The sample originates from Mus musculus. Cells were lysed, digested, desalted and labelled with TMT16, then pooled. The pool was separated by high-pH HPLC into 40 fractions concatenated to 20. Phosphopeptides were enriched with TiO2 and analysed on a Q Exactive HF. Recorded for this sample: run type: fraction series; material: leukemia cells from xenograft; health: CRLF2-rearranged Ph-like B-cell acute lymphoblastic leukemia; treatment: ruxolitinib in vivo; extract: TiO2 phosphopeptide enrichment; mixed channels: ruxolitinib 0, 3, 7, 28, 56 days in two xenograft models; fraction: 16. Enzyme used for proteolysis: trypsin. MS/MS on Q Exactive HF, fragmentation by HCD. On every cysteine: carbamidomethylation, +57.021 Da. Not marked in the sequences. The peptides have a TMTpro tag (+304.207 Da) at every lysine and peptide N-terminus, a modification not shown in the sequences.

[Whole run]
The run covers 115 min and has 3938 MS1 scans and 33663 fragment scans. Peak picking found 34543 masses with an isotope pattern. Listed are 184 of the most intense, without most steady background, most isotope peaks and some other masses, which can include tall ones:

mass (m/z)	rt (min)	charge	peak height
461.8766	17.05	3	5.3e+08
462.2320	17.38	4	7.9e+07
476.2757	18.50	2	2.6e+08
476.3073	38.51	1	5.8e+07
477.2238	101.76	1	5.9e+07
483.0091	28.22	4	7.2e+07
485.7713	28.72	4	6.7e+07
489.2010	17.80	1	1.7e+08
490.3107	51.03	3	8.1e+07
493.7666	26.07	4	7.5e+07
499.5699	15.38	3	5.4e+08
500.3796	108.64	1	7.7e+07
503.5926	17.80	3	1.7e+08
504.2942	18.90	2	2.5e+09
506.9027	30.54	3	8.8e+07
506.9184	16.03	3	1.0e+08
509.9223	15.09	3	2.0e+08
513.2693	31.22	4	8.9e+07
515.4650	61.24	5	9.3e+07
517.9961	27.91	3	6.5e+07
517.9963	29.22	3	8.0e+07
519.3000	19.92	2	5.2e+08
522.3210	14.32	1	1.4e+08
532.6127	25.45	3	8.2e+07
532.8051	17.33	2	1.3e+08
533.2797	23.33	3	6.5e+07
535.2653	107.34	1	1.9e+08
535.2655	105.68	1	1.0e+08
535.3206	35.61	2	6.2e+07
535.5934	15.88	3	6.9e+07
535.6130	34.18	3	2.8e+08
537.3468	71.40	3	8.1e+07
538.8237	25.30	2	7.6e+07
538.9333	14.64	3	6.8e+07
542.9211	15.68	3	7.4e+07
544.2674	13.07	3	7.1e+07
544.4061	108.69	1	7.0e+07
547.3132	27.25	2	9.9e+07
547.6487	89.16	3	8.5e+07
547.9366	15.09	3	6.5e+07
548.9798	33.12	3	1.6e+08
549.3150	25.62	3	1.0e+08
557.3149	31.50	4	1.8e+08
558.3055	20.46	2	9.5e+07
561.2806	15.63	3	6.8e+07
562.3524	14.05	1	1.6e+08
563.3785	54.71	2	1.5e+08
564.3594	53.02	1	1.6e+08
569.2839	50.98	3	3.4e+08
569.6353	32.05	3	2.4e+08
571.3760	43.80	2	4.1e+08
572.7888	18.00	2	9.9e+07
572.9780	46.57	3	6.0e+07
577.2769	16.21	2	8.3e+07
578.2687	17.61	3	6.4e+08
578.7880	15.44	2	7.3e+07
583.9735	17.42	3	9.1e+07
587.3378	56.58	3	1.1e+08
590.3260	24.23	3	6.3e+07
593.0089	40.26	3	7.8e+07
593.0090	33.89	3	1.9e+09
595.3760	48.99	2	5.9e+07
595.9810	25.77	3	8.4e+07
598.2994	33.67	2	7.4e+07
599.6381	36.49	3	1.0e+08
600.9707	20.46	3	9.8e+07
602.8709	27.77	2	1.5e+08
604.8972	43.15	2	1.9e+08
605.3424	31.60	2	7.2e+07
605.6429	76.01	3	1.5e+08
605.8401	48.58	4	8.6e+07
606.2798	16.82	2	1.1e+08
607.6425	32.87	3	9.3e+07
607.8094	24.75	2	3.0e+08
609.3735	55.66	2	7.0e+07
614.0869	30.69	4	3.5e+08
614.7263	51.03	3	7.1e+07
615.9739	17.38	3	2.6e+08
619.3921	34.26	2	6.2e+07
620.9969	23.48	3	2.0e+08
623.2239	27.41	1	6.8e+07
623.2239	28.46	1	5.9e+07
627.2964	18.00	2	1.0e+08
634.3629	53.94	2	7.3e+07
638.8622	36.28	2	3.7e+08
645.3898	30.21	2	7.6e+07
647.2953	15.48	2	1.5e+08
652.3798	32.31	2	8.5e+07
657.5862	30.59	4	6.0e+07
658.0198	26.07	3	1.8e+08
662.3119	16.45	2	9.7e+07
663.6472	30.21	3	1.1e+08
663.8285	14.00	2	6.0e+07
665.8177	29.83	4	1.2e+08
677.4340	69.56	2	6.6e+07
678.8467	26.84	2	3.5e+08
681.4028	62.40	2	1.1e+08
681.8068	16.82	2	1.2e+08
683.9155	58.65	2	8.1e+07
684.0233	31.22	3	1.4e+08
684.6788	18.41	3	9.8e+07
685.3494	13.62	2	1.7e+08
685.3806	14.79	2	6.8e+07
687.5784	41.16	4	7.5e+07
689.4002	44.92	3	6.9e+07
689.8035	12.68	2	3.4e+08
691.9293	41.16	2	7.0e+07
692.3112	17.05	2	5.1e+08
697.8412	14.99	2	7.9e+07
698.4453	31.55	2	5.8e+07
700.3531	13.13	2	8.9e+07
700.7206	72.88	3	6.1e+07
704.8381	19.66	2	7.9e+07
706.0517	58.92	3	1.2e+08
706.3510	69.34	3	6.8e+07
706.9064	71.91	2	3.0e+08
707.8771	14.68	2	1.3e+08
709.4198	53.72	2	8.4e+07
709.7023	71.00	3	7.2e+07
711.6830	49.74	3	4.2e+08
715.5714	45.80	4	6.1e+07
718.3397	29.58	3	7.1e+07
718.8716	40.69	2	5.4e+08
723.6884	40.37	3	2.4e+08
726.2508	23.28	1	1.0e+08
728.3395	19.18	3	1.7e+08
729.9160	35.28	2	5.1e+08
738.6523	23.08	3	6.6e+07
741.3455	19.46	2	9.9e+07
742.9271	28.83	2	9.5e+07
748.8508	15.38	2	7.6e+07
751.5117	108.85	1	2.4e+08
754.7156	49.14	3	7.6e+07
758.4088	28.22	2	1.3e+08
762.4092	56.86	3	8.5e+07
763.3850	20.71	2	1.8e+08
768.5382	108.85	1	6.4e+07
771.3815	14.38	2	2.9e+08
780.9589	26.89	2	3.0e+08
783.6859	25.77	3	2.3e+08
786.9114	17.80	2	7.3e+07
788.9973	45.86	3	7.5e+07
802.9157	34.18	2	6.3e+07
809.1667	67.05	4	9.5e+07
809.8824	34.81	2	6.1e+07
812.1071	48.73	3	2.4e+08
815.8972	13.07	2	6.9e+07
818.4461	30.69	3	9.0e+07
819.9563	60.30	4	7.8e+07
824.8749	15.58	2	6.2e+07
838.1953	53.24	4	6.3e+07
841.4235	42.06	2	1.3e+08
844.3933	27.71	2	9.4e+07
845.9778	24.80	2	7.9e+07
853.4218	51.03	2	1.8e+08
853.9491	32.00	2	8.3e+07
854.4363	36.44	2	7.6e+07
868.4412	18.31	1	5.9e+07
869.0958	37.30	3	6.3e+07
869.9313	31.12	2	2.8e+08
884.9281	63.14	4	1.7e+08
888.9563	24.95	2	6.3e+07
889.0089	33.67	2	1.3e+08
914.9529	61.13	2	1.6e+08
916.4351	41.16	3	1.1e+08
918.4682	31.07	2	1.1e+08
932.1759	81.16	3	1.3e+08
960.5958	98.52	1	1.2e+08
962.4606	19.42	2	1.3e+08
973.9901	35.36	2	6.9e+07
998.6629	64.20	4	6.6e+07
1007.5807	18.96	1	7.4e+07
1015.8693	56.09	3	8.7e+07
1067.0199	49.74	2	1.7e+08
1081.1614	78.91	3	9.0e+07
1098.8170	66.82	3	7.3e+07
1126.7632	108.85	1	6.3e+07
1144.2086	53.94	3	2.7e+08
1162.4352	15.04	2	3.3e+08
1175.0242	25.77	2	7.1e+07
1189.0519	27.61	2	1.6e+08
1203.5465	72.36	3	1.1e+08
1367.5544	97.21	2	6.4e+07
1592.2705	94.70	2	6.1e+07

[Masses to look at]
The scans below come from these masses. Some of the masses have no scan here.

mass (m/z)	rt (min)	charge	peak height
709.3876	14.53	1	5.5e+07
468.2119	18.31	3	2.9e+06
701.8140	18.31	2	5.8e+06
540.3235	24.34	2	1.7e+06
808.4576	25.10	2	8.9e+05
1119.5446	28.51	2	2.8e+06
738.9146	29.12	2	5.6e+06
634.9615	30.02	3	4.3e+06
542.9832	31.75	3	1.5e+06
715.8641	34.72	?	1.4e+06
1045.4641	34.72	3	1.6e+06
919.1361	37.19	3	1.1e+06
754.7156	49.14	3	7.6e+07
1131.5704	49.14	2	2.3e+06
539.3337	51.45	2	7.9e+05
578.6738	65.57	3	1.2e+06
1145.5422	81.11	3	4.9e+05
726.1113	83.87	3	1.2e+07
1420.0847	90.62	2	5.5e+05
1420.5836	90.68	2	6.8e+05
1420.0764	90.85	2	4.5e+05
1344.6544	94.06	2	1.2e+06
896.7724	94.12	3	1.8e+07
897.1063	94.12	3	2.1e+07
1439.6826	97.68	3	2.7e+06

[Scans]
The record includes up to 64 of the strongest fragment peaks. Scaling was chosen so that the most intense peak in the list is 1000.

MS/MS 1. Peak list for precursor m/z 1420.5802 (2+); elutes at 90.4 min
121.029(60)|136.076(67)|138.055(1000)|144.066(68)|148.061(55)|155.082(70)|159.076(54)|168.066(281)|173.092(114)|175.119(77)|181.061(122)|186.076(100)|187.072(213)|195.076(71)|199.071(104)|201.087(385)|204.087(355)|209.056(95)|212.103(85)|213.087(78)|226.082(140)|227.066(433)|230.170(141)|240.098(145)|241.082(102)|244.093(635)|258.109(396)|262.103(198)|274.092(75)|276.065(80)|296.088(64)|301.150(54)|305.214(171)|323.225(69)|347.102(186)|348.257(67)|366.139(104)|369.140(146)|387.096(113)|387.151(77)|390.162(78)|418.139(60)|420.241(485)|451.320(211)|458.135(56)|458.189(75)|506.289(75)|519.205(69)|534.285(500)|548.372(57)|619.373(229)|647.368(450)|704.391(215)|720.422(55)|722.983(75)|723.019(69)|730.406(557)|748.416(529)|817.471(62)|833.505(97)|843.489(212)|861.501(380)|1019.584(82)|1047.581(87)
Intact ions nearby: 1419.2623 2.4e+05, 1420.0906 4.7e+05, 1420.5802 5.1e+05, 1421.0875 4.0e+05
Assignments:
| m/z | ion |
|---|---|
| 262.103 | y2 |
| 390.162 | y4 |
| 519.205 | y5 |
| 420.241 | b1 |
| 534.285 | b2 |
| 647.368 | b3 |
| 748.416 | b4 |
| 861.501 | b5 |
| 1047.581 | b6 |
| 244.093 | y2-H2O |
| 730.406 | b4-H2O |
| 843.489 | b5-H2O |
| 506.289 | a2 |
| 619.373 | a3 |
| 720.422 | a4 |
| 833.505 | a5 |
| 1019.584 | a6 |
| 240.098 | internal AGE-H2O |
| 258.109 | internal AGE |
| 347.102 | internal CDA |
| 387.151 | internal AGEE |
| 418.139 | internal CDAA |
| 305.214 | intact tag |
Candidate: DNLTLWT(+79.97)SDSAGEECDAAEGAEN as its M+1 isotope
Match probability: 50%
Alternative assignments: DNLTLWTS(+79.97)DSAGEECDAAEGAEN as its M+1 isotope (20%); DNLTLWTSDS(+79.97)AGEECDAAEGAEN as its M+1 isotope (20%)

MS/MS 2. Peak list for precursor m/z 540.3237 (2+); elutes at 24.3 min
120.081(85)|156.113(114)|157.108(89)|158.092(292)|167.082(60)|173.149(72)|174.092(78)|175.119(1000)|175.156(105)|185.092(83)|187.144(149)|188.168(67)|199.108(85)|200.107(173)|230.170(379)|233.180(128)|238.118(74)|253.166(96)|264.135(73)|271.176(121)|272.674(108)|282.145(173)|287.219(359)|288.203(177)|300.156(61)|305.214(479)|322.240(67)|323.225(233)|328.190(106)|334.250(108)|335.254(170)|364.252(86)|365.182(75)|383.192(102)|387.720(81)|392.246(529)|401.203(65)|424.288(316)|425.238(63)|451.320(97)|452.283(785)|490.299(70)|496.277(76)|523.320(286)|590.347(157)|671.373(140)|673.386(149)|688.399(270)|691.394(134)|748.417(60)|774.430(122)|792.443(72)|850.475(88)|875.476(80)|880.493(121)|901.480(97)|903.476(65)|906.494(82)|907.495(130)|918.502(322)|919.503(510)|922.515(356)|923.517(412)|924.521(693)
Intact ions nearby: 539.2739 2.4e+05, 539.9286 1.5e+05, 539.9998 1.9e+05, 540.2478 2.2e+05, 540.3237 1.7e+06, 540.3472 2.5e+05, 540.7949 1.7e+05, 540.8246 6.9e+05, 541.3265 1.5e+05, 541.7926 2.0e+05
Assignments:
| m/z | ion |
|---|---|
| 175.119 | y1 |
| 288.203 | y2 |
| 490.299 | y4 |
| 688.399 | y6 |
| 392.246 | b1 |
| 590.347 | b3 |
| 691.394 | b4 |
| 792.443 | b5 |
| 157.108 | y1-H2O |
| 158.092 | y1-NH3 |
| 271.176 | y2-NH3 |
| 671.373 | y6-NH3 |
| 673.386 | b4-H2O |
| 774.430 | b5-H2O |
| 364.252 | a1 |
| 282.145 | internal PTT-H2O |
| 300.156 | internal PTT |
| 401.203 | internal PTTT |
| 305.214 | intact tag |
Candidate: SPTTTLR
Match probability: 65%

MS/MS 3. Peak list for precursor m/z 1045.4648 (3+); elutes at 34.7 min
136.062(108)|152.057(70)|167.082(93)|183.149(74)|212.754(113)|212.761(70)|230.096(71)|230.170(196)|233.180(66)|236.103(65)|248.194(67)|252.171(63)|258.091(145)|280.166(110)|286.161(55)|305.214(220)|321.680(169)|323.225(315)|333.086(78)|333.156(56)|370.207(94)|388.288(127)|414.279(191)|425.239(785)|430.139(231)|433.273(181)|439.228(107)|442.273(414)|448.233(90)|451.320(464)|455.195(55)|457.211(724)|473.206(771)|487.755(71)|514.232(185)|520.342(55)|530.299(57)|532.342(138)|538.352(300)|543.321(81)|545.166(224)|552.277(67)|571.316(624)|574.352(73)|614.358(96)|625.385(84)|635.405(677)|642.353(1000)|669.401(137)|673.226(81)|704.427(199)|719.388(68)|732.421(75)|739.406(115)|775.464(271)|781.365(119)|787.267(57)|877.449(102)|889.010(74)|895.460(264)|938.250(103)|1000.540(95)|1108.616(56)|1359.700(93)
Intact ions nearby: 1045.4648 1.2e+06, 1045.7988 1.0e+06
Assignments:
| m/z | ion |
|---|---|
| 451.320 | y1 |
| 538.352 | y2 |
| 635.405 | y3 |
| 442.273 | b1 |
| 571.316 | b2 |
| 286.161 | b2 2+ |
| 642.353 | b3 |
| 321.680 | b3 2+ |
| 739.406 | b4 |
| 370.207 | b4 2+ |
| 520.342 | y2-H2O |
| 704.427 | y4-H3PO4 |
| 775.464 | y5-H3PO4 |
| 781.365 | y12-H3PO4 2+ |
| 895.460 | b6-H3PO4 |
| 448.233 | b6-H3PO4 2+ |
| 414.279 | a1 |
| 543.321 | a2 |
| 614.358 | a3 |
| 230.096 | internal PC-CO |
| 258.091 | internal PC |
| 333.086 | internal CGD |
| 430.139 | internal PCGD |
| 545.166 | internal PCGDD |
| 673.226 | internal PCGDDQ |
| 305.214 | intact tag |
Candidate: HEAPSS(+79.97)PLSGQPCGDDQNAS(+79.97)PSK
Match probability: 85%
Alternative assignments: HEAPS(+79.97)SPLSGQPCGDDQNAS(+79.97)PSK (10%)

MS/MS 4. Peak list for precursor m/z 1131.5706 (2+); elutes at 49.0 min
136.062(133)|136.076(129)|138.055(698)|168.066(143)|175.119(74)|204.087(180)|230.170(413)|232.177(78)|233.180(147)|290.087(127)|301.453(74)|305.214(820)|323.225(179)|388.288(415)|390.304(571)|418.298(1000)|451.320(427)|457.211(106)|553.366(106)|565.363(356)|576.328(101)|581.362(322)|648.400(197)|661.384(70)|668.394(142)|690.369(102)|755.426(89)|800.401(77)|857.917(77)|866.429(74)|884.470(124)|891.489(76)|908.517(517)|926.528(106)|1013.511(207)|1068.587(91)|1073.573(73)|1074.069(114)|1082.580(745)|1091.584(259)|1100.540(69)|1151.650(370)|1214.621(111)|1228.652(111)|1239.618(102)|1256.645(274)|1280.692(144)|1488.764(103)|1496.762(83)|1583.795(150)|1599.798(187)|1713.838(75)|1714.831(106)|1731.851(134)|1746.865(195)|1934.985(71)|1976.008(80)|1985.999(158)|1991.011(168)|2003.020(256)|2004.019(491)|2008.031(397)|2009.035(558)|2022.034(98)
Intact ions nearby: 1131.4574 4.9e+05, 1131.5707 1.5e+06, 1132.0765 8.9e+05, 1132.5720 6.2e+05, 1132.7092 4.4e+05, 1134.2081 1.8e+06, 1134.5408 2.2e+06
Assignments:
| m/z | ion |
|---|---|
| 451.320 | y1 |
| 565.363 | y2 |
| 418.298 | b1 |
| 581.362 | b2 |
| 668.394 | b3 |
| 755.426 | b4 |
| 884.470 | b5 |
| 1013.511 | b6 |
| 1100.540 | b7 |
| 1256.645 | b8 |
| 648.400 | y3-H3PO4 |
| 908.517 | y5-H3PO4 |
| 1151.650 | y7-H3PO4 |
| 576.328 | y7-H3PO4 2+ |
| 1280.692 | y8-H3PO4 |
| 1496.762 | y10-H3PO4 |
| 1583.795 | y11-H3PO4 |
| 1746.865 | y12-H3PO4 |
| 1239.618 | b8-NH3 |
| 1599.798 | b11-H3PO4 |
| 800.401 | b11-H3PO4 2+ |
| 1713.838 | b12-H3PO4 |
| 390.304 | a1 |
| 553.366 | a2 |
| 1228.652 | a8 |
| 1082.580 | p-H3PO4 2+ |
| 136.076 | immonium Y |
| 305.214 | intact tag |
| 1714.831 | b12-H3PO4 isotope |
Candidate: LYSSEESRPYT(+79.97)NK
Match probability: 99%

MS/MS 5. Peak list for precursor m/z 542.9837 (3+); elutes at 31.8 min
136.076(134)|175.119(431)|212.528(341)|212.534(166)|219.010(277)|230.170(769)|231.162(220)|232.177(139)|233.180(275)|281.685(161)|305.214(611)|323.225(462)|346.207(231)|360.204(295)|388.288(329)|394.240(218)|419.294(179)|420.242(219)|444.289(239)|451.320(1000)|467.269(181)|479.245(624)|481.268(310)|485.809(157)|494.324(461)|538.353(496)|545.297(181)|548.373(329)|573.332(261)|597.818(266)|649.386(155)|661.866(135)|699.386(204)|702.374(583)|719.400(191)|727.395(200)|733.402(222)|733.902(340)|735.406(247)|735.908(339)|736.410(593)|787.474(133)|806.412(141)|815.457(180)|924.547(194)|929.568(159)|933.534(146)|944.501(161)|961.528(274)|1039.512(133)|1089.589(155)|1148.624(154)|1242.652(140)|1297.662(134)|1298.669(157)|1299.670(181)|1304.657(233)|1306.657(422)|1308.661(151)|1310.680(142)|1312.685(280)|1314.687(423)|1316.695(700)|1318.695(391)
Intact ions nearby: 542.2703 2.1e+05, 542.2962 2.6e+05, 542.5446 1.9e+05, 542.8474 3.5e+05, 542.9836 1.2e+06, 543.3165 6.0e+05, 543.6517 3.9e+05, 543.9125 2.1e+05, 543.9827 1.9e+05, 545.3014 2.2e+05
Assignments:
| m/z | ion |
|---|---|
| 451.320 | y1 |
| 538.353 | y2 |
| 231.162 | b1 2+ |
| 719.400 | b3 |
| 360.204 | b3 2+ |
| 961.528 | b5 |
| 481.268 | b5 2+ |
| 1089.589 | b6 |
| 545.297 | b6 2+ |
| 649.386 | y3-NH3 |
| 573.332 | b2-NH3 |
| 702.374 | b3-NH3 |
| 815.457 | b4-NH3 |
| 944.501 | b5-NH3 |
| 933.534 | a5 |
| 305.214 | intact tag |
Candidate: REELEQSK
Match probability: 98%

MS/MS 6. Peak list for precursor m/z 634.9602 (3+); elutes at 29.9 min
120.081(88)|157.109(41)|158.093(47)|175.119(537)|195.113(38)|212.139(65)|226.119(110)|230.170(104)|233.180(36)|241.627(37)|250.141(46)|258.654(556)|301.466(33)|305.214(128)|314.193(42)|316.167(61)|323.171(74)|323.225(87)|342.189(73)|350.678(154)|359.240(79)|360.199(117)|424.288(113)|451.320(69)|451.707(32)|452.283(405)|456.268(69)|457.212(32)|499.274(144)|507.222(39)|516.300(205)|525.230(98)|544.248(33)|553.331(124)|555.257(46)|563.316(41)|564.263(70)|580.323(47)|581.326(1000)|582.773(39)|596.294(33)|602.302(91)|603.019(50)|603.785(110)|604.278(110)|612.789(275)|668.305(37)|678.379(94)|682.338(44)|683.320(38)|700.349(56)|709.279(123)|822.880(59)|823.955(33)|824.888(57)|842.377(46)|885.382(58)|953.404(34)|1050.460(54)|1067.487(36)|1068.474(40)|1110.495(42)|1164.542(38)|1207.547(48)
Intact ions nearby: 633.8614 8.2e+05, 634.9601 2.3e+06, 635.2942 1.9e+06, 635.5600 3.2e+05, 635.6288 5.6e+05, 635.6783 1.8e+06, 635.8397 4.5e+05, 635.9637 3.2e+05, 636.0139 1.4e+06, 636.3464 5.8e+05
Assignments:
| m/z | ion |
|---|---|
| 175.119 | y1 |
| 516.300 | y4 |
| 258.654 | y4 2+ |
| 316.167 | y5 2+ |
| 452.283 | b1 |
| 581.326 | b2 |
| 678.379 | b3 |
| 157.109 | y1-H2O |
| 158.093 | y1-NH3 |
| 314.193 | y2-NH3 |
| 499.274 | y4-NH3 |
| 250.141 | y4-NH3 2+ |
| 700.349 | y6-H3PO4 |
| 350.678 | y6-H3PO4 2+ |
| 451.707 | y8-H3PO4 2+ |
| 564.263 | y10-H3PO4 2+ |
| 612.789 | y11-H3PO4 2+ |
| 563.316 | b2-H2O |
| 424.288 | a1 |
| 553.331 | a2 |
| 602.302 | p-H3PO4 3+ |
| 195.113 | internal PP |
| 226.119 | internal PQ |
| 323.171 | internal PPQ |
| 342.189 | internal GQR |
| 525.230 | internal PPQSD |
| 120.081 | immonium F |
| 305.214 | intact tag |
Candidate: FEPPQSDS(+79.97)DGQRR
Match probability: 98%

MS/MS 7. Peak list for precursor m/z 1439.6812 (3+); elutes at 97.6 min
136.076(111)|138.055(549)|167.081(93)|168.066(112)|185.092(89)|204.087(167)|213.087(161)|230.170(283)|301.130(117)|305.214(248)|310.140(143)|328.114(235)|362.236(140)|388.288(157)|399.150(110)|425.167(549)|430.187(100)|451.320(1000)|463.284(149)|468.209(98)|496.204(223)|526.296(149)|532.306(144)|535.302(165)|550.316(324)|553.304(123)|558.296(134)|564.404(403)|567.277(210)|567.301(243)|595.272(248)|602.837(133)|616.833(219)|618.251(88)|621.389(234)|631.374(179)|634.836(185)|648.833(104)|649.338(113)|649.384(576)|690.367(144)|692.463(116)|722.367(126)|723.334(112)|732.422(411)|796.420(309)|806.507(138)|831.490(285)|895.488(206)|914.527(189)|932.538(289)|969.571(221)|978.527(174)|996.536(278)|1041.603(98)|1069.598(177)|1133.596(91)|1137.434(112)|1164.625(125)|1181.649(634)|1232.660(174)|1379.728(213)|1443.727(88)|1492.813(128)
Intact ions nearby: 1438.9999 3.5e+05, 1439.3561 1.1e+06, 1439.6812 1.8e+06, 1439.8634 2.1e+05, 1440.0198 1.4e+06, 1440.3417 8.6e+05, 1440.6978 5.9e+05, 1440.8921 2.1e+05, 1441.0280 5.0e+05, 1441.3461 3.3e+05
Assignments:
| m/z | ion |
|---|---|
| 451.320 | y1 |
| 564.404 | y2 |
| 692.463 | y3 |
| 806.507 | y4 |
| 969.571 | y5 |
| 1181.649 | y7 |
| 362.236 | b1 |
| 463.284 | b2 |
| 550.316 | b3 |
| 649.384 | b4 |
| 796.420 | b5 |
| 895.488 | b6 |
| 996.536 | b7 |
| 1133.596 | b8 |
| 567.301 | b8 2+ |
| 648.833 | b9 2+ |
| 1443.727 | b10 |
| 722.367 | b10 2+ |
| 1164.625 | y7-NH3 |
| 532.306 | b3-H2O |
| 631.374 | b4-H2O |
| 732.422 | b5-CH4SO |
| 831.490 | b6-CH4SO |
| 932.538 | b7-CH4SO |
| 978.527 | b7-H2O |
| 1069.598 | b8-CH4SO |
| 558.296 | b8-H2O 2+ |
| 1232.660 | b9-CH4SO |
| 1379.728 | b10-CH4SO |
| 1492.813 | b11-CH4SO |
| 621.389 | a4 |
| 185.092 | internal PD-CO |
| 213.087 | internal PD |
| 301.130 | internal HY |
| 310.140 | internal PPD |
| 328.114 | internal PDD |
| 399.150 | internal PDDA |
| 425.167 | internal PPDD |
| 496.204 | internal PPDDA |
| 595.272 | internal PPDDAV |
| 618.251 | internal PDYNQ |
| 136.076 | immonium Y |
| 305.214 | intact tag |
| 649.338 | b9 2+ isotope |
Candidate: GTSVM(+15.99)VTHYFLPPDDAVQS(+79.97)DDDSGTVPDYNQLK as its M+1 isotope
Match probability: 40%
Alternative assignments: GTSVM(+15.99)VTHYFLPPDDAVQSDDDS(+79.97)GTVPDYNQLK as its M+1 isotope (40%); GTSVM(+15.99)VTHYFLPPDDAVQSDDDSGT(+79.97)VPDYNQLK as its M+1 isotope (15%)

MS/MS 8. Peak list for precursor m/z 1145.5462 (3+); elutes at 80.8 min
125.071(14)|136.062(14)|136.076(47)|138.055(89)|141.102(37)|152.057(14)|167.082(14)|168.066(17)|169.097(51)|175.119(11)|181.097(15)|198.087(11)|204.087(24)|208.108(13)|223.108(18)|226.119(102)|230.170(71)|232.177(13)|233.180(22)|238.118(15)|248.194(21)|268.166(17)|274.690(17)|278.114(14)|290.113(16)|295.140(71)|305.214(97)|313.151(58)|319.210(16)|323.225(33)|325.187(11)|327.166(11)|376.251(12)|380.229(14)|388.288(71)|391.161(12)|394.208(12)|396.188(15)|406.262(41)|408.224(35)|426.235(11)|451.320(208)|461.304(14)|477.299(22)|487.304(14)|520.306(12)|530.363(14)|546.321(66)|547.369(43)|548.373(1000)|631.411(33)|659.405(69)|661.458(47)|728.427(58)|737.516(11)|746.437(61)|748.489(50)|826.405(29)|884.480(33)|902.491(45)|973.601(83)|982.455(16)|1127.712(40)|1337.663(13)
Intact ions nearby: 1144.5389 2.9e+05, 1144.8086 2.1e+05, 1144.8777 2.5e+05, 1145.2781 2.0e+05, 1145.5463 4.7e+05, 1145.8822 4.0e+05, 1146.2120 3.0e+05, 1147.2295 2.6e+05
Assignments:
| m/z | ion |
|---|---|
| 451.320 | y1 |
| 548.373 | y2 |
| 274.690 | y2 2+ |
| 661.458 | y3 |
| 748.489 | y4 |
| 973.601 | y6 |
| 487.304 | y6 2+ |
| 406.262 | b1 |
| 477.299 | b2 |
| 530.363 | y2-H2O |
| 546.321 | b3-H3PO4 |
| 659.405 | b4-H3PO4 |
| 746.437 | b5-H3PO4 |
| 826.405 | b5-H2O |
| 141.102 | internal PA-CO |
| 169.097 | internal PA |
| 226.119 | internal PQ |
| 268.166 | internal PAV |
| 295.140 | internal PQS-H2O |
| 313.151 | internal PQS |
| 325.187 | internal PAVG |
| 327.166 | internal TPQ |
| 426.235 | internal PQSL |
| 136.076 | immonium Y |
| 305.214 | intact tag |
Candidate: TAS(+79.97)ISSS(+79.97)PSEGTPAVGSYGCTPQSLPK
Match probability: 30%
Alternative assignments: TAS(+79.97)ISSSPSEGTPAVGSYGCT(+79.97)PQSLPK (15%); TAS(+79.97)ISSSPSEGT(+79.97)PAVGSYGCTPQSLPK (15%); TAS(+79.97)ISS(+79.97)SPSEGTPAVGSYGCTPQSLPK (10%)

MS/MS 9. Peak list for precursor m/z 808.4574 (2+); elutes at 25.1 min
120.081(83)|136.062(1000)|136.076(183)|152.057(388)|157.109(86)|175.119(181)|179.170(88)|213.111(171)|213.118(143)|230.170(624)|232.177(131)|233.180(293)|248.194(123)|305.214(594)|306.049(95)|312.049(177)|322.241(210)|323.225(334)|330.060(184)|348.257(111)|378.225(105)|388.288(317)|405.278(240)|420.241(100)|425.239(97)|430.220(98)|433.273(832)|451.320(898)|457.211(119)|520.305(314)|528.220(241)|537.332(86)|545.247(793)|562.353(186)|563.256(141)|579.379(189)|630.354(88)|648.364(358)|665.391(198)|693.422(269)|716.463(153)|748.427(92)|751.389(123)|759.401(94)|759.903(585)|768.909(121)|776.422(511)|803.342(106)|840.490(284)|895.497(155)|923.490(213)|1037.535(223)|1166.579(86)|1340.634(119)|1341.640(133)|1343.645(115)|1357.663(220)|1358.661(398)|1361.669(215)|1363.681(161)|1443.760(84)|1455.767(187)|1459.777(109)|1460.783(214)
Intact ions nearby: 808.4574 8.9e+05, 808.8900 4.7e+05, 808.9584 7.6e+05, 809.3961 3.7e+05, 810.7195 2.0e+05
Assignments:
| m/z | ion |
|---|---|
| 451.320 | y1 |
| 579.379 | y2 |
| 693.422 | y3 |
| 840.490 | y4 |
| 433.273 | b1 |
| 520.305 | b2 |
| 648.364 | b3 |
| 776.422 | b4 |
| 923.490 | b5 |
| 1037.535 | b6 |
| 562.353 | y2-NH3 |
| 630.354 | b3-H2O |
| 759.401 | b4-NH3 |
| 405.278 | a1 |
| 748.427 | a4 |
| 895.497 | a5 |
| 120.081 | immonium F |
| 305.214 | intact tag |
Candidate: QSQQFNQK
Match probability: 99%

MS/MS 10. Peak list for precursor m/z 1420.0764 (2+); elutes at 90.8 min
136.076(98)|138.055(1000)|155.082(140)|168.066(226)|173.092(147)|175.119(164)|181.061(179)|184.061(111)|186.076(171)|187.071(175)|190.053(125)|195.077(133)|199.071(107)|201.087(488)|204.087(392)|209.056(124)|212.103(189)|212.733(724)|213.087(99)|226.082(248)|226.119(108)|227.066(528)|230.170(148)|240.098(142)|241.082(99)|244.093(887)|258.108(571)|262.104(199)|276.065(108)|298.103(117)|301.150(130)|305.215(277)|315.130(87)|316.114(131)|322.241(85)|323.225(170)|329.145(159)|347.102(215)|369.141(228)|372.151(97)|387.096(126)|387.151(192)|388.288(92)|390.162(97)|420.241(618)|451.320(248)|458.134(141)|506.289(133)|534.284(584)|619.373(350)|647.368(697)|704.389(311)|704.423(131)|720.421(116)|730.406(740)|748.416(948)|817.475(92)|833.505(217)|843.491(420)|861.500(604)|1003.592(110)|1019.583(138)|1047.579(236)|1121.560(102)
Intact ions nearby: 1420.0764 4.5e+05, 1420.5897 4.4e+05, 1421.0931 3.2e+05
Assignments:
| m/z | ion |
|---|---|
| 262.104 | y2 |
| 390.162 | y4 |
| 420.241 | b1 |
| 534.284 | b2 |
| 647.368 | b3 |
| 748.416 | b4 |
| 861.500 | b5 |
| 1047.579 | b6 |
| 244.093 | y2-H2O |
| 315.130 | y3-H2O |
| 316.114 | y3-NH3 |
| 372.151 | y4-H2O |
| 730.406 | b4-H2O |
| 843.491 | b5-H2O |
| 506.289 | a2 |
| 619.373 | a3 |
| 720.421 | a4 |
| 833.505 | a5 |
| 1019.583 | a6 |
| 173.092 | internal AE-CO |
| 187.071 | internal GE |
| 201.087 | internal AE |
| 240.098 | internal AGE-H2O |
| 258.108 | internal AGE |
| 276.065 | internal CD |
| 329.145 | internal AAEG |
| 347.102 | internal CDA |
| 387.151 | internal AGEE |
| 305.215 | intact tag |
Candidate: DNLTLWT(+79.97)SDSAGEECDAAEGAEN
Match probability: 50%
Alternative assignments: DNLTLWTS(+79.97)DSAGEECDAAEGAEN (20%); DNLTLWTSDS(+79.97)AGEECDAAEGAEN (15%)

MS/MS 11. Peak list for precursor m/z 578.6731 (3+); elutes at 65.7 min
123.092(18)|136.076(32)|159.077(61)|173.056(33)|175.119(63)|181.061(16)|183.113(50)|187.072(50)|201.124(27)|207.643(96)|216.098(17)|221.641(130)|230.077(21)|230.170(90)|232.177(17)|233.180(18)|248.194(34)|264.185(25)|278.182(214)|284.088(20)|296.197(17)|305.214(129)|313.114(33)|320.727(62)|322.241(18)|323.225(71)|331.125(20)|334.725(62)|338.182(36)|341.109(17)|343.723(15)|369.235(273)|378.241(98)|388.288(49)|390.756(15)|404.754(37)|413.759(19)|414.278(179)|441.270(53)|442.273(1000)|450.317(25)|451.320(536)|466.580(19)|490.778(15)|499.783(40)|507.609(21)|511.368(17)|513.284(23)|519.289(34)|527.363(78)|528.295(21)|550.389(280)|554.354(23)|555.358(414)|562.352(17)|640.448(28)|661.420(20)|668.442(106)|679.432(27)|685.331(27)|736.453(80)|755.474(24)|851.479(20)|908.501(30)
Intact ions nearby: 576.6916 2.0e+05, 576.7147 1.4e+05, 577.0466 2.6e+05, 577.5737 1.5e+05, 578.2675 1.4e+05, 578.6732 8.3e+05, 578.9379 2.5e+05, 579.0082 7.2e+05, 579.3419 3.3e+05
Assignments:
| m/z | ion |
|---|---|
| 451.320 | y1 |
| 550.389 | y2 |
| 679.432 | y3 |
| 736.453 | y4 |
| 851.479 | y5 |
| 908.501 | y6 |
| 442.273 | b1 |
| 221.641 | b1 2+ |
| 555.358 | b2 |
| 278.182 | b2 2+ |
| 668.442 | b3 |
| 334.725 | b3 2+ |
| 755.474 | b4 |
| 378.241 | b4 2+ |
| 413.759 | b5 2+ |
| 499.783 | b7 2+ |
| 528.295 | b8 2+ |
| 661.420 | y3-H2O |
| 369.235 | b4-H2O 2+ |
| 404.754 | b5-H2O 2+ |
| 490.778 | b7-H2O 2+ |
| 519.289 | b8-H2O 2+ |
| 414.278 | a1 |
| 527.363 | a2 |
| 640.448 | a3 |
| 159.077 | internal SA |
| 173.056 | internal GD |
| 183.113 | internal LS-H2O |
| 187.072 | internal GE |
| 201.124 | internal LS |
| 216.098 | internal SAG |
| 230.077 | internal GDG |
| 331.125 | internal SAGD |
| 305.214 | intact tag |
Candidate: HLLSAGDGEVK
Match probability: 99%

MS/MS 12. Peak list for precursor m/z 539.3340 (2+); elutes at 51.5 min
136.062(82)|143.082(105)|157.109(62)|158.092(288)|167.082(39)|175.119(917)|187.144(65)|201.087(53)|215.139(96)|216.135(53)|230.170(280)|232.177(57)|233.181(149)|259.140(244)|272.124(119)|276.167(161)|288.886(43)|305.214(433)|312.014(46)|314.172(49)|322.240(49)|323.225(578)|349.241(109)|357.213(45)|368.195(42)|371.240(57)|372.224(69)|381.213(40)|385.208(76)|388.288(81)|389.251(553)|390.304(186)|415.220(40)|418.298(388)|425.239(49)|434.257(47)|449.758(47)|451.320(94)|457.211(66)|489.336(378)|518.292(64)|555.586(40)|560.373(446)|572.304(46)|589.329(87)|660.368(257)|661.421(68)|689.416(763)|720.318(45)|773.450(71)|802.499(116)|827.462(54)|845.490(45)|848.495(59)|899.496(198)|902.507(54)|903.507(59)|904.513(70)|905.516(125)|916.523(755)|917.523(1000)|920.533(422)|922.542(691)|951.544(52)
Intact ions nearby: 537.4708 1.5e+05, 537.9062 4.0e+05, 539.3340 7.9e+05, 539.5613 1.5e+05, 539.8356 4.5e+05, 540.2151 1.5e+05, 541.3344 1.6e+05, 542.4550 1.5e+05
Assignments:
| m/z | ion |
|---|---|
| 175.119 | y1 |
| 276.167 | y2 |
| 389.251 | y3 |
| 518.292 | y4 |
| 589.329 | y5 |
| 660.368 | y6 |
| 418.298 | b1 |
| 489.336 | b2 |
| 560.373 | b3 |
| 689.416 | b4 |
| 802.499 | b5 |
| 157.109 | y1-H2O |
| 158.092 | y1-NH3 |
| 259.140 | y2-NH3 |
| 371.240 | y3-H2O |
| 372.224 | y3-NH3 |
| 572.304 | y5-NH3 |
| 390.304 | a1 |
| 661.421 | a4 |
| 143.082 | internal AA |
| 187.144 | internal IT-CO |
| 201.087 | internal AE |
| 215.139 | internal IT |
| 272.124 | internal AAE |
| 314.172 | internal AEI |
| 385.208 | internal AAEI |
| 415.220 | internal AEIT |
| 305.214 | intact tag |
Candidate: LAAEITR
Match probability: 99%

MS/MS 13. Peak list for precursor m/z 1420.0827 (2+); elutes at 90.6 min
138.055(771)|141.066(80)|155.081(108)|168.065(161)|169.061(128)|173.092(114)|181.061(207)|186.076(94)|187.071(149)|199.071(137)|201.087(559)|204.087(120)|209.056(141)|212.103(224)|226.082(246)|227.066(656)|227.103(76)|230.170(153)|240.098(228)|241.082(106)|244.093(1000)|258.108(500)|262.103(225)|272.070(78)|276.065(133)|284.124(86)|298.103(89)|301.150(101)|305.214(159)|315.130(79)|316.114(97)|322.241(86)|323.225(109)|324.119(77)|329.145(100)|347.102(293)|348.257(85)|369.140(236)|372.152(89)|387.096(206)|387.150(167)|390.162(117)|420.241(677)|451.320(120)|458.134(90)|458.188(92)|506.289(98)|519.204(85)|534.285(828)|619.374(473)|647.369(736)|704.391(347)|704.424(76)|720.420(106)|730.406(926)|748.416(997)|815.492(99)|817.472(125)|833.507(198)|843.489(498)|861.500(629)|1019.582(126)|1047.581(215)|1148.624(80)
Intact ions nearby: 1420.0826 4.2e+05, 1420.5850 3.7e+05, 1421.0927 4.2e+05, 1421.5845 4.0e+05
Assignments:
| m/z | ion |
|---|---|
| 262.103 | y2 |
| 390.162 | y4 |
| 519.204 | y5 |
| 420.241 | b1 |
| 534.285 | b2 |
| 647.369 | b3 |
| 748.416 | b4 |
| 861.500 | b5 |
| 1047.581 | b6 |
| 1148.624 | b7 |
| 244.093 | y2-H2O |
| 315.130 | y3-H2O |
| 316.114 | y3-NH3 |
| 372.152 | y4-H2O |
| 730.406 | b4-H2O |
| 843.489 | b5-H2O |
| 506.289 | a2 |
| 619.374 | a3 |
| 720.420 | a4 |
| 833.507 | a5 |
| 1019.582 | a6 |
| 169.061 | internal GE-H2O |
| 173.092 | internal AE-CO |
| 187.071 | internal GE |
| 201.087 | internal AE |
| 240.098 | internal AGE-H2O |
| 258.108 | internal AGE |
| 276.065 | internal CD |
| 329.145 | internal AAEG |
| 347.102 | internal CDA |
| 387.150 | internal AGEE |
| 305.214 | intact tag |
Candidate: DNLTLWTS(+79.97)DSAGEECDAAEGAEN
Match probability: 50%
Alternative assignments: DNLTLWTSDS(+79.97)AGEECDAAEGAEN (35%); DNLTLWT(+79.97)SDSAGEECDAAEGAEN (5%)

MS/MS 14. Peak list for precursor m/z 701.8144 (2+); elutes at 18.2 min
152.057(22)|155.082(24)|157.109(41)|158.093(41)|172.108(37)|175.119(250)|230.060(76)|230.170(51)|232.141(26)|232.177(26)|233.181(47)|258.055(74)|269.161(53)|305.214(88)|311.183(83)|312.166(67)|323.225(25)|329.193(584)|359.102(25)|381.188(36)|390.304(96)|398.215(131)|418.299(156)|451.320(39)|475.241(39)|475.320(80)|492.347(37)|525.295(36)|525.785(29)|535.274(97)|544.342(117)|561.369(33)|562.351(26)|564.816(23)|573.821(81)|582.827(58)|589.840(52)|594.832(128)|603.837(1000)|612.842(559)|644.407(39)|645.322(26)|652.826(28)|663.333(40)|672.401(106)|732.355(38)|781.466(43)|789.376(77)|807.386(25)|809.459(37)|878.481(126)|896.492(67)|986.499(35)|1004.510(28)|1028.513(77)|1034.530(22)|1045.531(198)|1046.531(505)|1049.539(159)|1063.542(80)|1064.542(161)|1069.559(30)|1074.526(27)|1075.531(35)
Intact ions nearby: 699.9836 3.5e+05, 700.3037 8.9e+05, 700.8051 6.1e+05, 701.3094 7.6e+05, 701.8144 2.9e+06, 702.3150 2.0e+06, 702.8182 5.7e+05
Assignments:
| m/z | ion |
|---|---|
| 175.119 | y1 |
| 232.141 | y2 |
| 329.193 | y3 |
| 418.299 | b1 |
| 475.320 | b2 |
| 157.109 | y1-H2O |
| 158.093 | y1-NH3 |
| 311.183 | y3-H2O |
| 312.166 | y3-NH3 |
| 398.215 | y4-H3PO4 |
| 535.274 | y5-H3PO4 |
| 663.333 | y6-H3PO4 |
| 544.342 | b3-H3PO4 |
| 672.401 | b4-H3PO4 |
| 809.459 | b5-H3PO4 |
| 390.304 | a1 |
| 652.826 | p-H3PO4 2+ |
| 305.214 | intact tag |
Candidate: LGS(+79.97)QHS(+79.97)PGR
Match probability: 99%

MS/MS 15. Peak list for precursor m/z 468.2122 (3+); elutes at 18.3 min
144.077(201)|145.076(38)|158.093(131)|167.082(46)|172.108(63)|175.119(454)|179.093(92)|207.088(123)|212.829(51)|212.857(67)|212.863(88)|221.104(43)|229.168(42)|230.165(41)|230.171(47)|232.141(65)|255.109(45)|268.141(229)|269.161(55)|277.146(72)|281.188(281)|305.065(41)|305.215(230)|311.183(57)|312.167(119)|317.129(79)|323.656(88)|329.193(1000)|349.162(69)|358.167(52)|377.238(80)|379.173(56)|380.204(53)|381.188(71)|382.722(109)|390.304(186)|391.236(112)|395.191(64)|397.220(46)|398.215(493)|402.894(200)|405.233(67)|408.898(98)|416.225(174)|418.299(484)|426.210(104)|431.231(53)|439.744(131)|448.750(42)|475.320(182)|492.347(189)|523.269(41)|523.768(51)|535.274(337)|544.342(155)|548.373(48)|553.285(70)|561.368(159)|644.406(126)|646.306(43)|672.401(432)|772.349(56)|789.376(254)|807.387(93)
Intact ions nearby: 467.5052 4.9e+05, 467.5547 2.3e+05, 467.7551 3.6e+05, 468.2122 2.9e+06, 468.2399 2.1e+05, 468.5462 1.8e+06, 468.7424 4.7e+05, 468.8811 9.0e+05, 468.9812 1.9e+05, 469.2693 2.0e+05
The same neutral mass as scan 14, in a different charge state and at about the same time. Shared peaks include that scan's b1, b2, y1, y2 and y3.
Assignments:
| m/z | ion |
|---|---|
| 175.119 | y1 |
| 232.141 | y2 |
| 329.193 | y3 |
| 317.129 | y5 2+ |
| 418.299 | b1 |
| 475.320 | b2 |
| 158.093 | y1-NH3 |
| 311.183 | y3-H2O |
| 312.167 | y3-NH3 |
| 398.215 | y4-H3PO4 |
| 535.274 | y5-H3PO4 |
| 268.141 | y5-H3PO4 2+ |
| 544.342 | b3-H3PO4 |
| 672.401 | b4-H3PO4 |
| 405.233 | b5-H3PO4 2+ |
| 390.304 | a1 |
| 305.065 | internal HS(+79.97) |
| 305.215 | intact tag |
Candidate: LGS(+79.97)QHS(+79.97)PGR
Match probability: 99%

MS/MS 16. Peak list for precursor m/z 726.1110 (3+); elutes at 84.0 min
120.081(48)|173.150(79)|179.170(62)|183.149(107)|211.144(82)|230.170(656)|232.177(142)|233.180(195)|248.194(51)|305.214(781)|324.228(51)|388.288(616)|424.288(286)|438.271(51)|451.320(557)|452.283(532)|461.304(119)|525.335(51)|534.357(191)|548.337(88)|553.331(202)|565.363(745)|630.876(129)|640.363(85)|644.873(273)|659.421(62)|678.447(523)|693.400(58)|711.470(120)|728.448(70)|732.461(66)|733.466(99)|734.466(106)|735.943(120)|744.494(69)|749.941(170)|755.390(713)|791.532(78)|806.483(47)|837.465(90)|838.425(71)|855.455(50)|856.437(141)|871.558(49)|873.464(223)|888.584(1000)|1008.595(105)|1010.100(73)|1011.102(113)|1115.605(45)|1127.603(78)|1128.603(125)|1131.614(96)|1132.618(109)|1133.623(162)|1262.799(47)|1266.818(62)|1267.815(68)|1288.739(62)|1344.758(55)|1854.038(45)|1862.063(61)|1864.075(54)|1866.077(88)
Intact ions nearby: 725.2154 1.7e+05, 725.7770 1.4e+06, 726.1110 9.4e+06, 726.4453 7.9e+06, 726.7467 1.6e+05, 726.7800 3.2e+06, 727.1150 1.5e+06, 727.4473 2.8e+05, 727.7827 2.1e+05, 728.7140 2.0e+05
Assignments:
| m/z | ion |
|---|---|
| 451.320 | y1 |
| 565.363 | y2 |
| 678.447 | y3 |
| 791.532 | y4 |
| 888.584 | y5 |
| 711.470 | y7 2+ |
| 452.283 | b1 |
| 553.331 | b2 |
| 640.363 | b3 |
| 755.390 | b4 |
| 856.437 | b5 |
| 1288.739 | b6 |
| 644.873 | b6 2+ |
| 693.400 | b7 2+ |
| 749.941 | b8 2+ |
| 806.483 | b9 2+ |
| 548.337 | y2-NH3 |
| 871.558 | y5-NH3 |
| 838.425 | b5-H2O |
| 424.288 | a1 |
| 525.335 | a2 |
| 183.149 | internal PI-CO |
| 211.144 | internal PI |
| 324.228 | internal PII |
| 438.271 | internal PIIN |
| 534.357 | internal TK |
| 744.494 | internal TKPI |
| 120.081 | immonium F |
| 305.214 | intact tag |
Candidate: FTSDTKPIINK
Match probability: 99%

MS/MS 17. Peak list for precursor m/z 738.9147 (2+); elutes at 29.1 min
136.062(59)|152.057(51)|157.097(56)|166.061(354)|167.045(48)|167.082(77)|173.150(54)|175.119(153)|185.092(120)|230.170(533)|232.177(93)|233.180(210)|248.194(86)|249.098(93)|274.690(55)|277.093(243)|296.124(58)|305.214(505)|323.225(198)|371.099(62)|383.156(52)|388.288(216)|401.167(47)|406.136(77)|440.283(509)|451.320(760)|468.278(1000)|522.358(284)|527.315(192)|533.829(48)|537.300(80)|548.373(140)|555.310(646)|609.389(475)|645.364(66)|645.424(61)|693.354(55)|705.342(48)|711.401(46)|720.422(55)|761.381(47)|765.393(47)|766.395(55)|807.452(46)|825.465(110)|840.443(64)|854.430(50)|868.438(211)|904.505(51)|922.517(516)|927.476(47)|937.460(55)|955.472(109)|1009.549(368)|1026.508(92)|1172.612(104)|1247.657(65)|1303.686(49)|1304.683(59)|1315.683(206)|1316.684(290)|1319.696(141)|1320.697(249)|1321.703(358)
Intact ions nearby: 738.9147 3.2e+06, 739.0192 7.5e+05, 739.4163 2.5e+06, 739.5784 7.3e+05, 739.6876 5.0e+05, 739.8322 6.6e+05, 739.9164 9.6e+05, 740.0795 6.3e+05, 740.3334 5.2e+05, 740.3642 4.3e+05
Assignments:
| m/z | ion |
|---|---|
| 451.320 | y1 |
| 522.358 | y2 |
| 609.389 | y3 |
| 825.465 | y5 |
| 922.517 | y6 |
| 1009.549 | y7 |
| 468.278 | b1 |
| 555.310 | b2 |
| 868.438 | b5 |
| 955.472 | b6 |
| 1026.508 | b7 |
| 720.422 | y4-H2O |
| 807.452 | y5-H2O |
| 904.505 | y6-H2O |
| 537.300 | b2-H2O |
| 937.460 | b6-H2O |
| 440.283 | a1 |
| 527.315 | a2 |
| 840.443 | a5 |
| 927.476 | a6 |
| 157.097 | internal SP-CO |
| 167.082 | internal SP-H2O |
| 185.092 | internal SP |
| 401.167 | internal SPSE |
| 305.214 | intact tag |
Candidate: YSPSESAK
Match probability: 99%

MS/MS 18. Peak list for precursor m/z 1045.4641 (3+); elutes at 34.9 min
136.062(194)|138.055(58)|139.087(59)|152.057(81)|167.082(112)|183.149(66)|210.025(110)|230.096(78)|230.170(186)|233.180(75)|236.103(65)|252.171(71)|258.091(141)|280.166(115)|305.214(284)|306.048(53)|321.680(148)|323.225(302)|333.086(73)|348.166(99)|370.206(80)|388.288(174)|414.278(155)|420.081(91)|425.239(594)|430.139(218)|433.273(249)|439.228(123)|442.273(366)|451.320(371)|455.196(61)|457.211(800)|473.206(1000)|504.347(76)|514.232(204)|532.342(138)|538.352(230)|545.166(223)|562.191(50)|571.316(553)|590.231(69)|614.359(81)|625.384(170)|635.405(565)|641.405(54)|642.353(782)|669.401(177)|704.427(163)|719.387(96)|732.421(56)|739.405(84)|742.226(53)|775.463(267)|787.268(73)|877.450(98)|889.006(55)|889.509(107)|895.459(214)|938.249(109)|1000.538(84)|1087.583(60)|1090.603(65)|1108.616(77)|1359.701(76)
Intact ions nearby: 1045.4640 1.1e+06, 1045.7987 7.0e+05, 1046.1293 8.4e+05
Same precursor as scan 3 and at about the same time. The peaks in common include that scan's b2, b3, b3 2+, b4, b4 2+, y1, y2 and y3.
Assignments:
| m/z | ion |
|---|---|
| 451.320 | y1 |
| 538.352 | y2 |
| 635.405 | y3 |
| 442.273 | b1 |
| 571.316 | b2 |
| 642.353 | b3 |
| 321.680 | b3 2+ |
| 739.405 | b4 |
| 370.206 | b4 2+ |
| 704.427 | y4-H3PO4 |
| 775.463 | y5-H3PO4 |
| 889.509 | y6-H3PO4 |
| 895.459 | b6-H3PO4 |
| 414.278 | a1 |
| 614.359 | a3 |
| 333.086 | internal CGD |
| 430.139 | internal PCGD |
| 545.166 | internal PCGDD |
| 305.214 | intact tag |
Candidate: HEAPSS(+79.97)PLSGQPCGDDQNAS(+79.97)PSK
Match probability: 80%
Alternative assignments: HEAPS(+79.97)SPLSGQPCGDDQNAS(+79.97)PSK (10%); HEAPSSPLS(+79.97)GQPCGDDQNAS(+79.97)PSK (10%)

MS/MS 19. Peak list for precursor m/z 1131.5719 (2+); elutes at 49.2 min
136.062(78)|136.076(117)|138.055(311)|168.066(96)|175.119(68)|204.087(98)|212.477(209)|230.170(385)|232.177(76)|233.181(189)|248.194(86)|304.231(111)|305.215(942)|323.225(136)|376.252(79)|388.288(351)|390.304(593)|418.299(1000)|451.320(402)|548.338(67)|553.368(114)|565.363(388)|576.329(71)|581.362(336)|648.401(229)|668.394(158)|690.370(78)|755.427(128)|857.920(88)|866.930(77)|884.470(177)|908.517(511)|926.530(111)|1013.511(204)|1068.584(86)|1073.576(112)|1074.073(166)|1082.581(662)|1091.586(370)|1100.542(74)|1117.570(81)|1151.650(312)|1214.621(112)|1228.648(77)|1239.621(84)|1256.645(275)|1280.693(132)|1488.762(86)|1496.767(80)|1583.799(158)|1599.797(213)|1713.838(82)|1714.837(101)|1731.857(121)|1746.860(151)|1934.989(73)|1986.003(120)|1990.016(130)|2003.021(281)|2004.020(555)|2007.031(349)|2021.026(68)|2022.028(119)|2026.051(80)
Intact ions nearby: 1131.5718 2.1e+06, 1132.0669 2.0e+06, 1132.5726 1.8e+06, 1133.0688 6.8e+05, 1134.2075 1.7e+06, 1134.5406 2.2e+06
The same precursor as scan 4 and at about the same time. The peaks in common include that scan's b3, b4, b5, b6, b7, b8, y1 and y2.
Assignments:
| m/z | ion |
|---|---|
| 451.320 | y1 |
| 565.363 | y2 |
| 418.299 | b1 |
| 581.362 | b2 |
| 668.394 | b3 |
| 755.427 | b4 |
| 884.470 | b5 |
| 1013.511 | b6 |
| 1100.542 | b7 |
| 1256.645 | b8 |
| 548.338 | y2-NH3 |
| 648.401 | y3-H3PO4 |
| 908.517 | y5-H3PO4 |
| 1151.650 | y7-H3PO4 |
| 576.329 | y7-H3PO4 2+ |
| 1280.693 | y8-H3PO4 |
| 1496.767 | y10-H3PO4 |
| 1583.799 | y11-H3PO4 |
| 1746.860 | y12-H3PO4 |
| 1239.621 | b8-NH3 |
| 1599.797 | b11-H3PO4 |
| 1713.838 | b12-H3PO4 |
| 390.304 | a1 |
| 553.368 | a2 |
| 1228.648 | a8 |
| 1082.581 | p-H3PO4 2+ |
| 136.076 | immonium Y |
| 305.215 | intact tag |
| 1714.837 | b12-H3PO4 isotope |
Candidate: LYSSEESRPYT(+79.97)NK
Match probability: 99%

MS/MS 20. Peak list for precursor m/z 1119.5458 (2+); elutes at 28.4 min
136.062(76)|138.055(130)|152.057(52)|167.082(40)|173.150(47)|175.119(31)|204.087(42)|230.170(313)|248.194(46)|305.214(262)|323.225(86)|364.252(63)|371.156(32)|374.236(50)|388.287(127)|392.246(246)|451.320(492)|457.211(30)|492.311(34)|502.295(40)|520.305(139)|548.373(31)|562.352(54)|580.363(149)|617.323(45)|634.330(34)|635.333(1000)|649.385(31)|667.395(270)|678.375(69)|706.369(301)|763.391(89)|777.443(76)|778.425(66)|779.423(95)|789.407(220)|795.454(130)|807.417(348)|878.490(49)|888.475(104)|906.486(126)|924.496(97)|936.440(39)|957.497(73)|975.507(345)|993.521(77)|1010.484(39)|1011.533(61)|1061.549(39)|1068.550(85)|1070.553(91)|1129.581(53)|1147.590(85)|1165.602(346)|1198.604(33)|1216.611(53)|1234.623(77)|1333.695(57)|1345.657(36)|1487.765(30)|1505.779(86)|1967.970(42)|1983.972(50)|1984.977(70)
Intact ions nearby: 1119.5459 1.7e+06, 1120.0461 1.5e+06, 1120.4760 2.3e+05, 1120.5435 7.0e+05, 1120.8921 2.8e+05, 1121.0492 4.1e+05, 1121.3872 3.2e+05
Assignments:
| m/z | ion |
|---|---|
| 451.320 | y1 |
| 580.363 | y2 |
| 667.395 | y3 |
| 795.454 | y4 |
| 924.496 | y5 |
| 1011.533 | y6 |
| 1068.550 | y7 |
| 1165.602 | y8 |
| 392.246 | b1 |
| 520.305 | b2 |
| 635.333 | b3 |
| 706.369 | b4 |
| 807.417 | b5 |
| 906.486 | b6 |
| 562.352 | y2-H2O |
| 649.385 | y3-H2O |
| 777.443 | y4-H2O |
| 778.425 | y4-NH3 |
| 993.521 | y6-H2O |
| 1147.590 | y8-H2O |
| 1234.623 | y9-H3PO4 |
| 1333.695 | y10-H3PO4 |
| 1505.779 | y12-H3PO4 |
| 502.295 | b2-H2O |
| 617.323 | b3-H2O |
| 789.407 | b5-H2O |
| 888.475 | b6-H2O |
| 975.507 | b7-H3PO4 |
| 1129.581 | b9-H3PO4 |
| 1216.611 | b10-H3PO4 |
| 1345.657 | b11-H3PO4 |
| 364.252 | a1 |
| 492.311 | a2 |
| 678.375 | a4 |
| 779.423 | a5 |
| 878.490 | a6 |
| 1070.553 | p-H3PO4 2+ |
| 371.156 | internal PGSE |
| 305.214 | intact tag |
Candidate: SQDATVS(+79.97)PGSEQSEK
Match probability: 99%

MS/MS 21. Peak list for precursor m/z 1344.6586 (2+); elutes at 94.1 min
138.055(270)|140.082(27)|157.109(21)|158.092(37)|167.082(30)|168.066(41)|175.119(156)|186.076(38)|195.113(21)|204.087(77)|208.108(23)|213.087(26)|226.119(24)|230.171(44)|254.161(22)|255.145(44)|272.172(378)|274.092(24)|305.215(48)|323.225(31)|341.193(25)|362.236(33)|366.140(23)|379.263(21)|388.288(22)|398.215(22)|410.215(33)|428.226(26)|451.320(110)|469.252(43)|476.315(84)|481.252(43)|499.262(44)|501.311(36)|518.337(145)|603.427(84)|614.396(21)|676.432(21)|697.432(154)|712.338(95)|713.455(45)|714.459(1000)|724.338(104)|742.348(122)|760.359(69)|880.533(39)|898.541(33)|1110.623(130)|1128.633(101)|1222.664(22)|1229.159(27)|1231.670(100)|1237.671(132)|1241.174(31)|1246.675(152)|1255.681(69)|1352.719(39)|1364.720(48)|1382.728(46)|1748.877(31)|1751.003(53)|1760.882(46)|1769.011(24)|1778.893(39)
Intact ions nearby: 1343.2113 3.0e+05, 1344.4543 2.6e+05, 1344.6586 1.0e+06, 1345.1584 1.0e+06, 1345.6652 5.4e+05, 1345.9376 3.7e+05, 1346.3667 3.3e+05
Assignments:
| m/z | ion |
|---|---|
| 175.119 | y1 |
| 272.172 | y2 |
| 362.236 | b1 |
| 518.337 | b2 |
| 157.109 | y1-H2O |
| 158.092 | y1-NH3 |
| 254.161 | y2-H2O |
| 255.145 | y2-NH3 |
| 341.193 | y3-H3PO4 |
| 428.226 | y4-H3PO4 |
| 499.262 | y5-H3PO4 |
| 742.348 | y7-H3PO4 |
| 1382.728 | y13-H3PO4 |
| 1778.893 | y17-H3PO4 |
| 501.311 | b2-NH3 |
| 614.396 | b3-NH3 |
| 714.459 | b4-H3PO4 |
| 898.541 | b6-H3PO4 |
| 1110.623 | b8-H3PO4 |
| 1751.003 | b14-H3PO4 |
| 603.427 | a3 |
| 213.087 | internal PD |
| 305.215 | intact tag |
Candidate: GRLT(+79.97)PSPDIIVLSDNEASS(+79.97)PR
Match probability: 95%

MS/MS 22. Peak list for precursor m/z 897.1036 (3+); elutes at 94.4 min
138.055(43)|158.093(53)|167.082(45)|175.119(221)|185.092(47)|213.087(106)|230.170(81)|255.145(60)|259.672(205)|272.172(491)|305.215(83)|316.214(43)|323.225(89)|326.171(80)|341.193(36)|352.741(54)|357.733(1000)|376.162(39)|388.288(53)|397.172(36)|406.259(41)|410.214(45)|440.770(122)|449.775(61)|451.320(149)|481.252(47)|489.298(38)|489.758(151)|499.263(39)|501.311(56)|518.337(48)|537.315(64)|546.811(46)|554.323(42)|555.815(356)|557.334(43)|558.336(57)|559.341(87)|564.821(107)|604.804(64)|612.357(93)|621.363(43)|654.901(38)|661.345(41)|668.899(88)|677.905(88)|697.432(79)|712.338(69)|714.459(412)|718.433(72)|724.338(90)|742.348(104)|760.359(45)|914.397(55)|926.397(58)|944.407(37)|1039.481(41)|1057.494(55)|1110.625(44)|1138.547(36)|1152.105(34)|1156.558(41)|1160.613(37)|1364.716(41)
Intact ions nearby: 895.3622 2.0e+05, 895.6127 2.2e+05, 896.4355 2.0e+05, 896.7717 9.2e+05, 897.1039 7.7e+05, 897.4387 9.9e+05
Assignments:
| m/z | ion |
|---|---|
| 175.119 | y1 |
| 272.172 | y2 |
| 518.337 | b2 |
| 259.672 | b2 2+ |
| 316.214 | b3 2+ |
| 604.804 | b8 2+ |
| 661.345 | b9 2+ |
| 158.093 | y1-NH3 |
| 255.145 | y2-NH3 |
| 341.193 | y3-H3PO4 |
| 499.263 | y5-H3PO4 |
| 742.348 | y7-H3PO4 |
| 944.407 | y9-H3PO4 |
| 1057.494 | y10-H3PO4 |
| 1156.558 | y11-H3PO4 |
| 501.311 | b2-NH3 |
| 714.459 | b4-H3PO4 |
| 357.733 | b4-H3PO4 2+ |
| 406.259 | b5-H3PO4 2+ |
| 449.775 | b6-H3PO4 2+ |
| 489.758 | b6-H2O 2+ |
| 1110.625 | b8-H3PO4 |
| 555.815 | b8-H3PO4 2+ |
| 612.357 | b9-H3PO4 2+ |
| 668.899 | b10-H3PO4 2+ |
| 718.433 | b11-H3PO4 2+ |
| 167.082 | internal PS-H2O |
| 185.092 | internal PS |
| 213.087 | internal PD |
| 326.171 | internal PDI |
| 397.172 | internal PSPD |
| 305.215 | intact tag |
Candidate: GRLT(+79.97)PSPDIIVLSDNEASS(+79.97)PR as its M+1 isotope
Match probability: 90%

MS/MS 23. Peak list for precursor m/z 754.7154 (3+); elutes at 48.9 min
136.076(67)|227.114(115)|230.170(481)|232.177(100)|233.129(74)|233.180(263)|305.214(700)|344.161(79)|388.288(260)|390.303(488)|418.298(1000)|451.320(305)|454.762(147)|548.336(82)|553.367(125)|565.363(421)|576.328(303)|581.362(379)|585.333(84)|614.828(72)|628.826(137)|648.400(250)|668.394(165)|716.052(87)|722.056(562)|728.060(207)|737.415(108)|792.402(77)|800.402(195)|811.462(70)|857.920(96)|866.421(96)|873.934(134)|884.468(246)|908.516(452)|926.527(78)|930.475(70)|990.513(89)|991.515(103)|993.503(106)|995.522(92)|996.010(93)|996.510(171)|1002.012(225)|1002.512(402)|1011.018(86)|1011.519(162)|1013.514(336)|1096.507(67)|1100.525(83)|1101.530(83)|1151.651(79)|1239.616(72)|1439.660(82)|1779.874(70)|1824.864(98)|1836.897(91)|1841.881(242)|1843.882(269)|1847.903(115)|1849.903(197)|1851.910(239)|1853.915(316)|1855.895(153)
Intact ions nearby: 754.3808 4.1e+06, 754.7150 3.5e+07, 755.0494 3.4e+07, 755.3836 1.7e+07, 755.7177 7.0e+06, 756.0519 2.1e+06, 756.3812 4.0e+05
The same neutral mass as scan 4, at another charge and at about the same time. The peaks in common include scan 4's b1, b2, b3, b5, b6, y1 and y2.
Assignments:
| m/z | ion |
|---|---|
| 451.320 | y1 |
| 565.363 | y2 |
| 418.298 | b1 |
| 581.362 | b2 |
| 668.394 | b3 |
| 884.468 | b5 |
| 1013.514 | b6 |
| 628.826 | b8 2+ |
| 548.336 | y2-NH3 |
| 648.400 | y3-H3PO4 |
| 811.462 | y4-H3PO4 |
| 908.516 | y5-H3PO4 |
| 454.762 | y5-H3PO4 2+ |
| 1151.651 | y7-H3PO4 |
| 576.328 | y7-H3PO4 2+ |
| 792.402 | y11-H3PO4 2+ |
| 873.934 | y12-H3PO4 2+ |
| 737.415 | b4-H2O |
| 1239.616 | b8-NH3 |
| 800.402 | b11-H3PO4 2+ |
| 390.303 | a1 |
| 553.367 | a2 |
| 722.056 | p-H3PO4 3+ |
| 136.076 | immonium Y |
| 305.214 | intact tag |
Candidate: LYSSEESRPYT(+79.97)NK
Match probability: 99%

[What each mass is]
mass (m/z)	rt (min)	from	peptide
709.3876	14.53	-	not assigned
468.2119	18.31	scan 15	LGS(+79.97)QHS(+79.97)PGR
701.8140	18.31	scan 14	LGS(+79.97)QHS(+79.97)PGR
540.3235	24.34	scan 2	SPTTTLR (uncertain)
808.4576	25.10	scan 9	QSQQFNQK
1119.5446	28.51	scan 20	SQDATVS(+79.97)PGSEQSEK
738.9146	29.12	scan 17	YSPSESAK
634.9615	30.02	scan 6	FEPPQSDS(+79.97)DGQRR
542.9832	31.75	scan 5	REELEQSK
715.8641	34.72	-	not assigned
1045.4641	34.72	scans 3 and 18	HEAPSS(+79.97)PLSGQPCGDDQNAS(+79.97)PSK (site uncertain)
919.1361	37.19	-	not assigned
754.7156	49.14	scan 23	LYSSEESRPYT(+79.97)NK
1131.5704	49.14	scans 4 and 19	LYSSEESRPYT(+79.97)NK
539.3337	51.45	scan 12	LAAEITR
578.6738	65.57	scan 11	HLLSAGDGEVK
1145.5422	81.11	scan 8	TAS(+79.97)ISSS(+79.97)PSEGTPAVGSYGCTPQSLPK (only a guess)
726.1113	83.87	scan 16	FTSDTKPIINK
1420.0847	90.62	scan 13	DNLTLWTS(+79.97)DSAGEECDAAEGAEN (site uncertain)
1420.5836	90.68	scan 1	DNLTLWT(+79.97)SDSAGEECDAAEGAEN as its M+1 isotope (site uncertain)
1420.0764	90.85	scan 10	DNLTLWT(+79.97)SDSAGEECDAAEGAEN (site uncertain)
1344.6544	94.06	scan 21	GRLT(+79.97)PSPDIIVLSDNEASS(+79.97)PR
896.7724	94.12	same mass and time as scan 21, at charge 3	GRLT(+79.97)PSPDIIVLSDNEASS(+79.97)PR
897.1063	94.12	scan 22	GRLT(+79.97)PSPDIIVLSDNEASS(+79.97)PR as its M+1 isotope
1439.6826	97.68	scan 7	GTSVM(+15.99)VTHYFLPPDDAVQS(+79.97)DDDSGTVPDYNQLK as its M+1 isotope (site uncertain)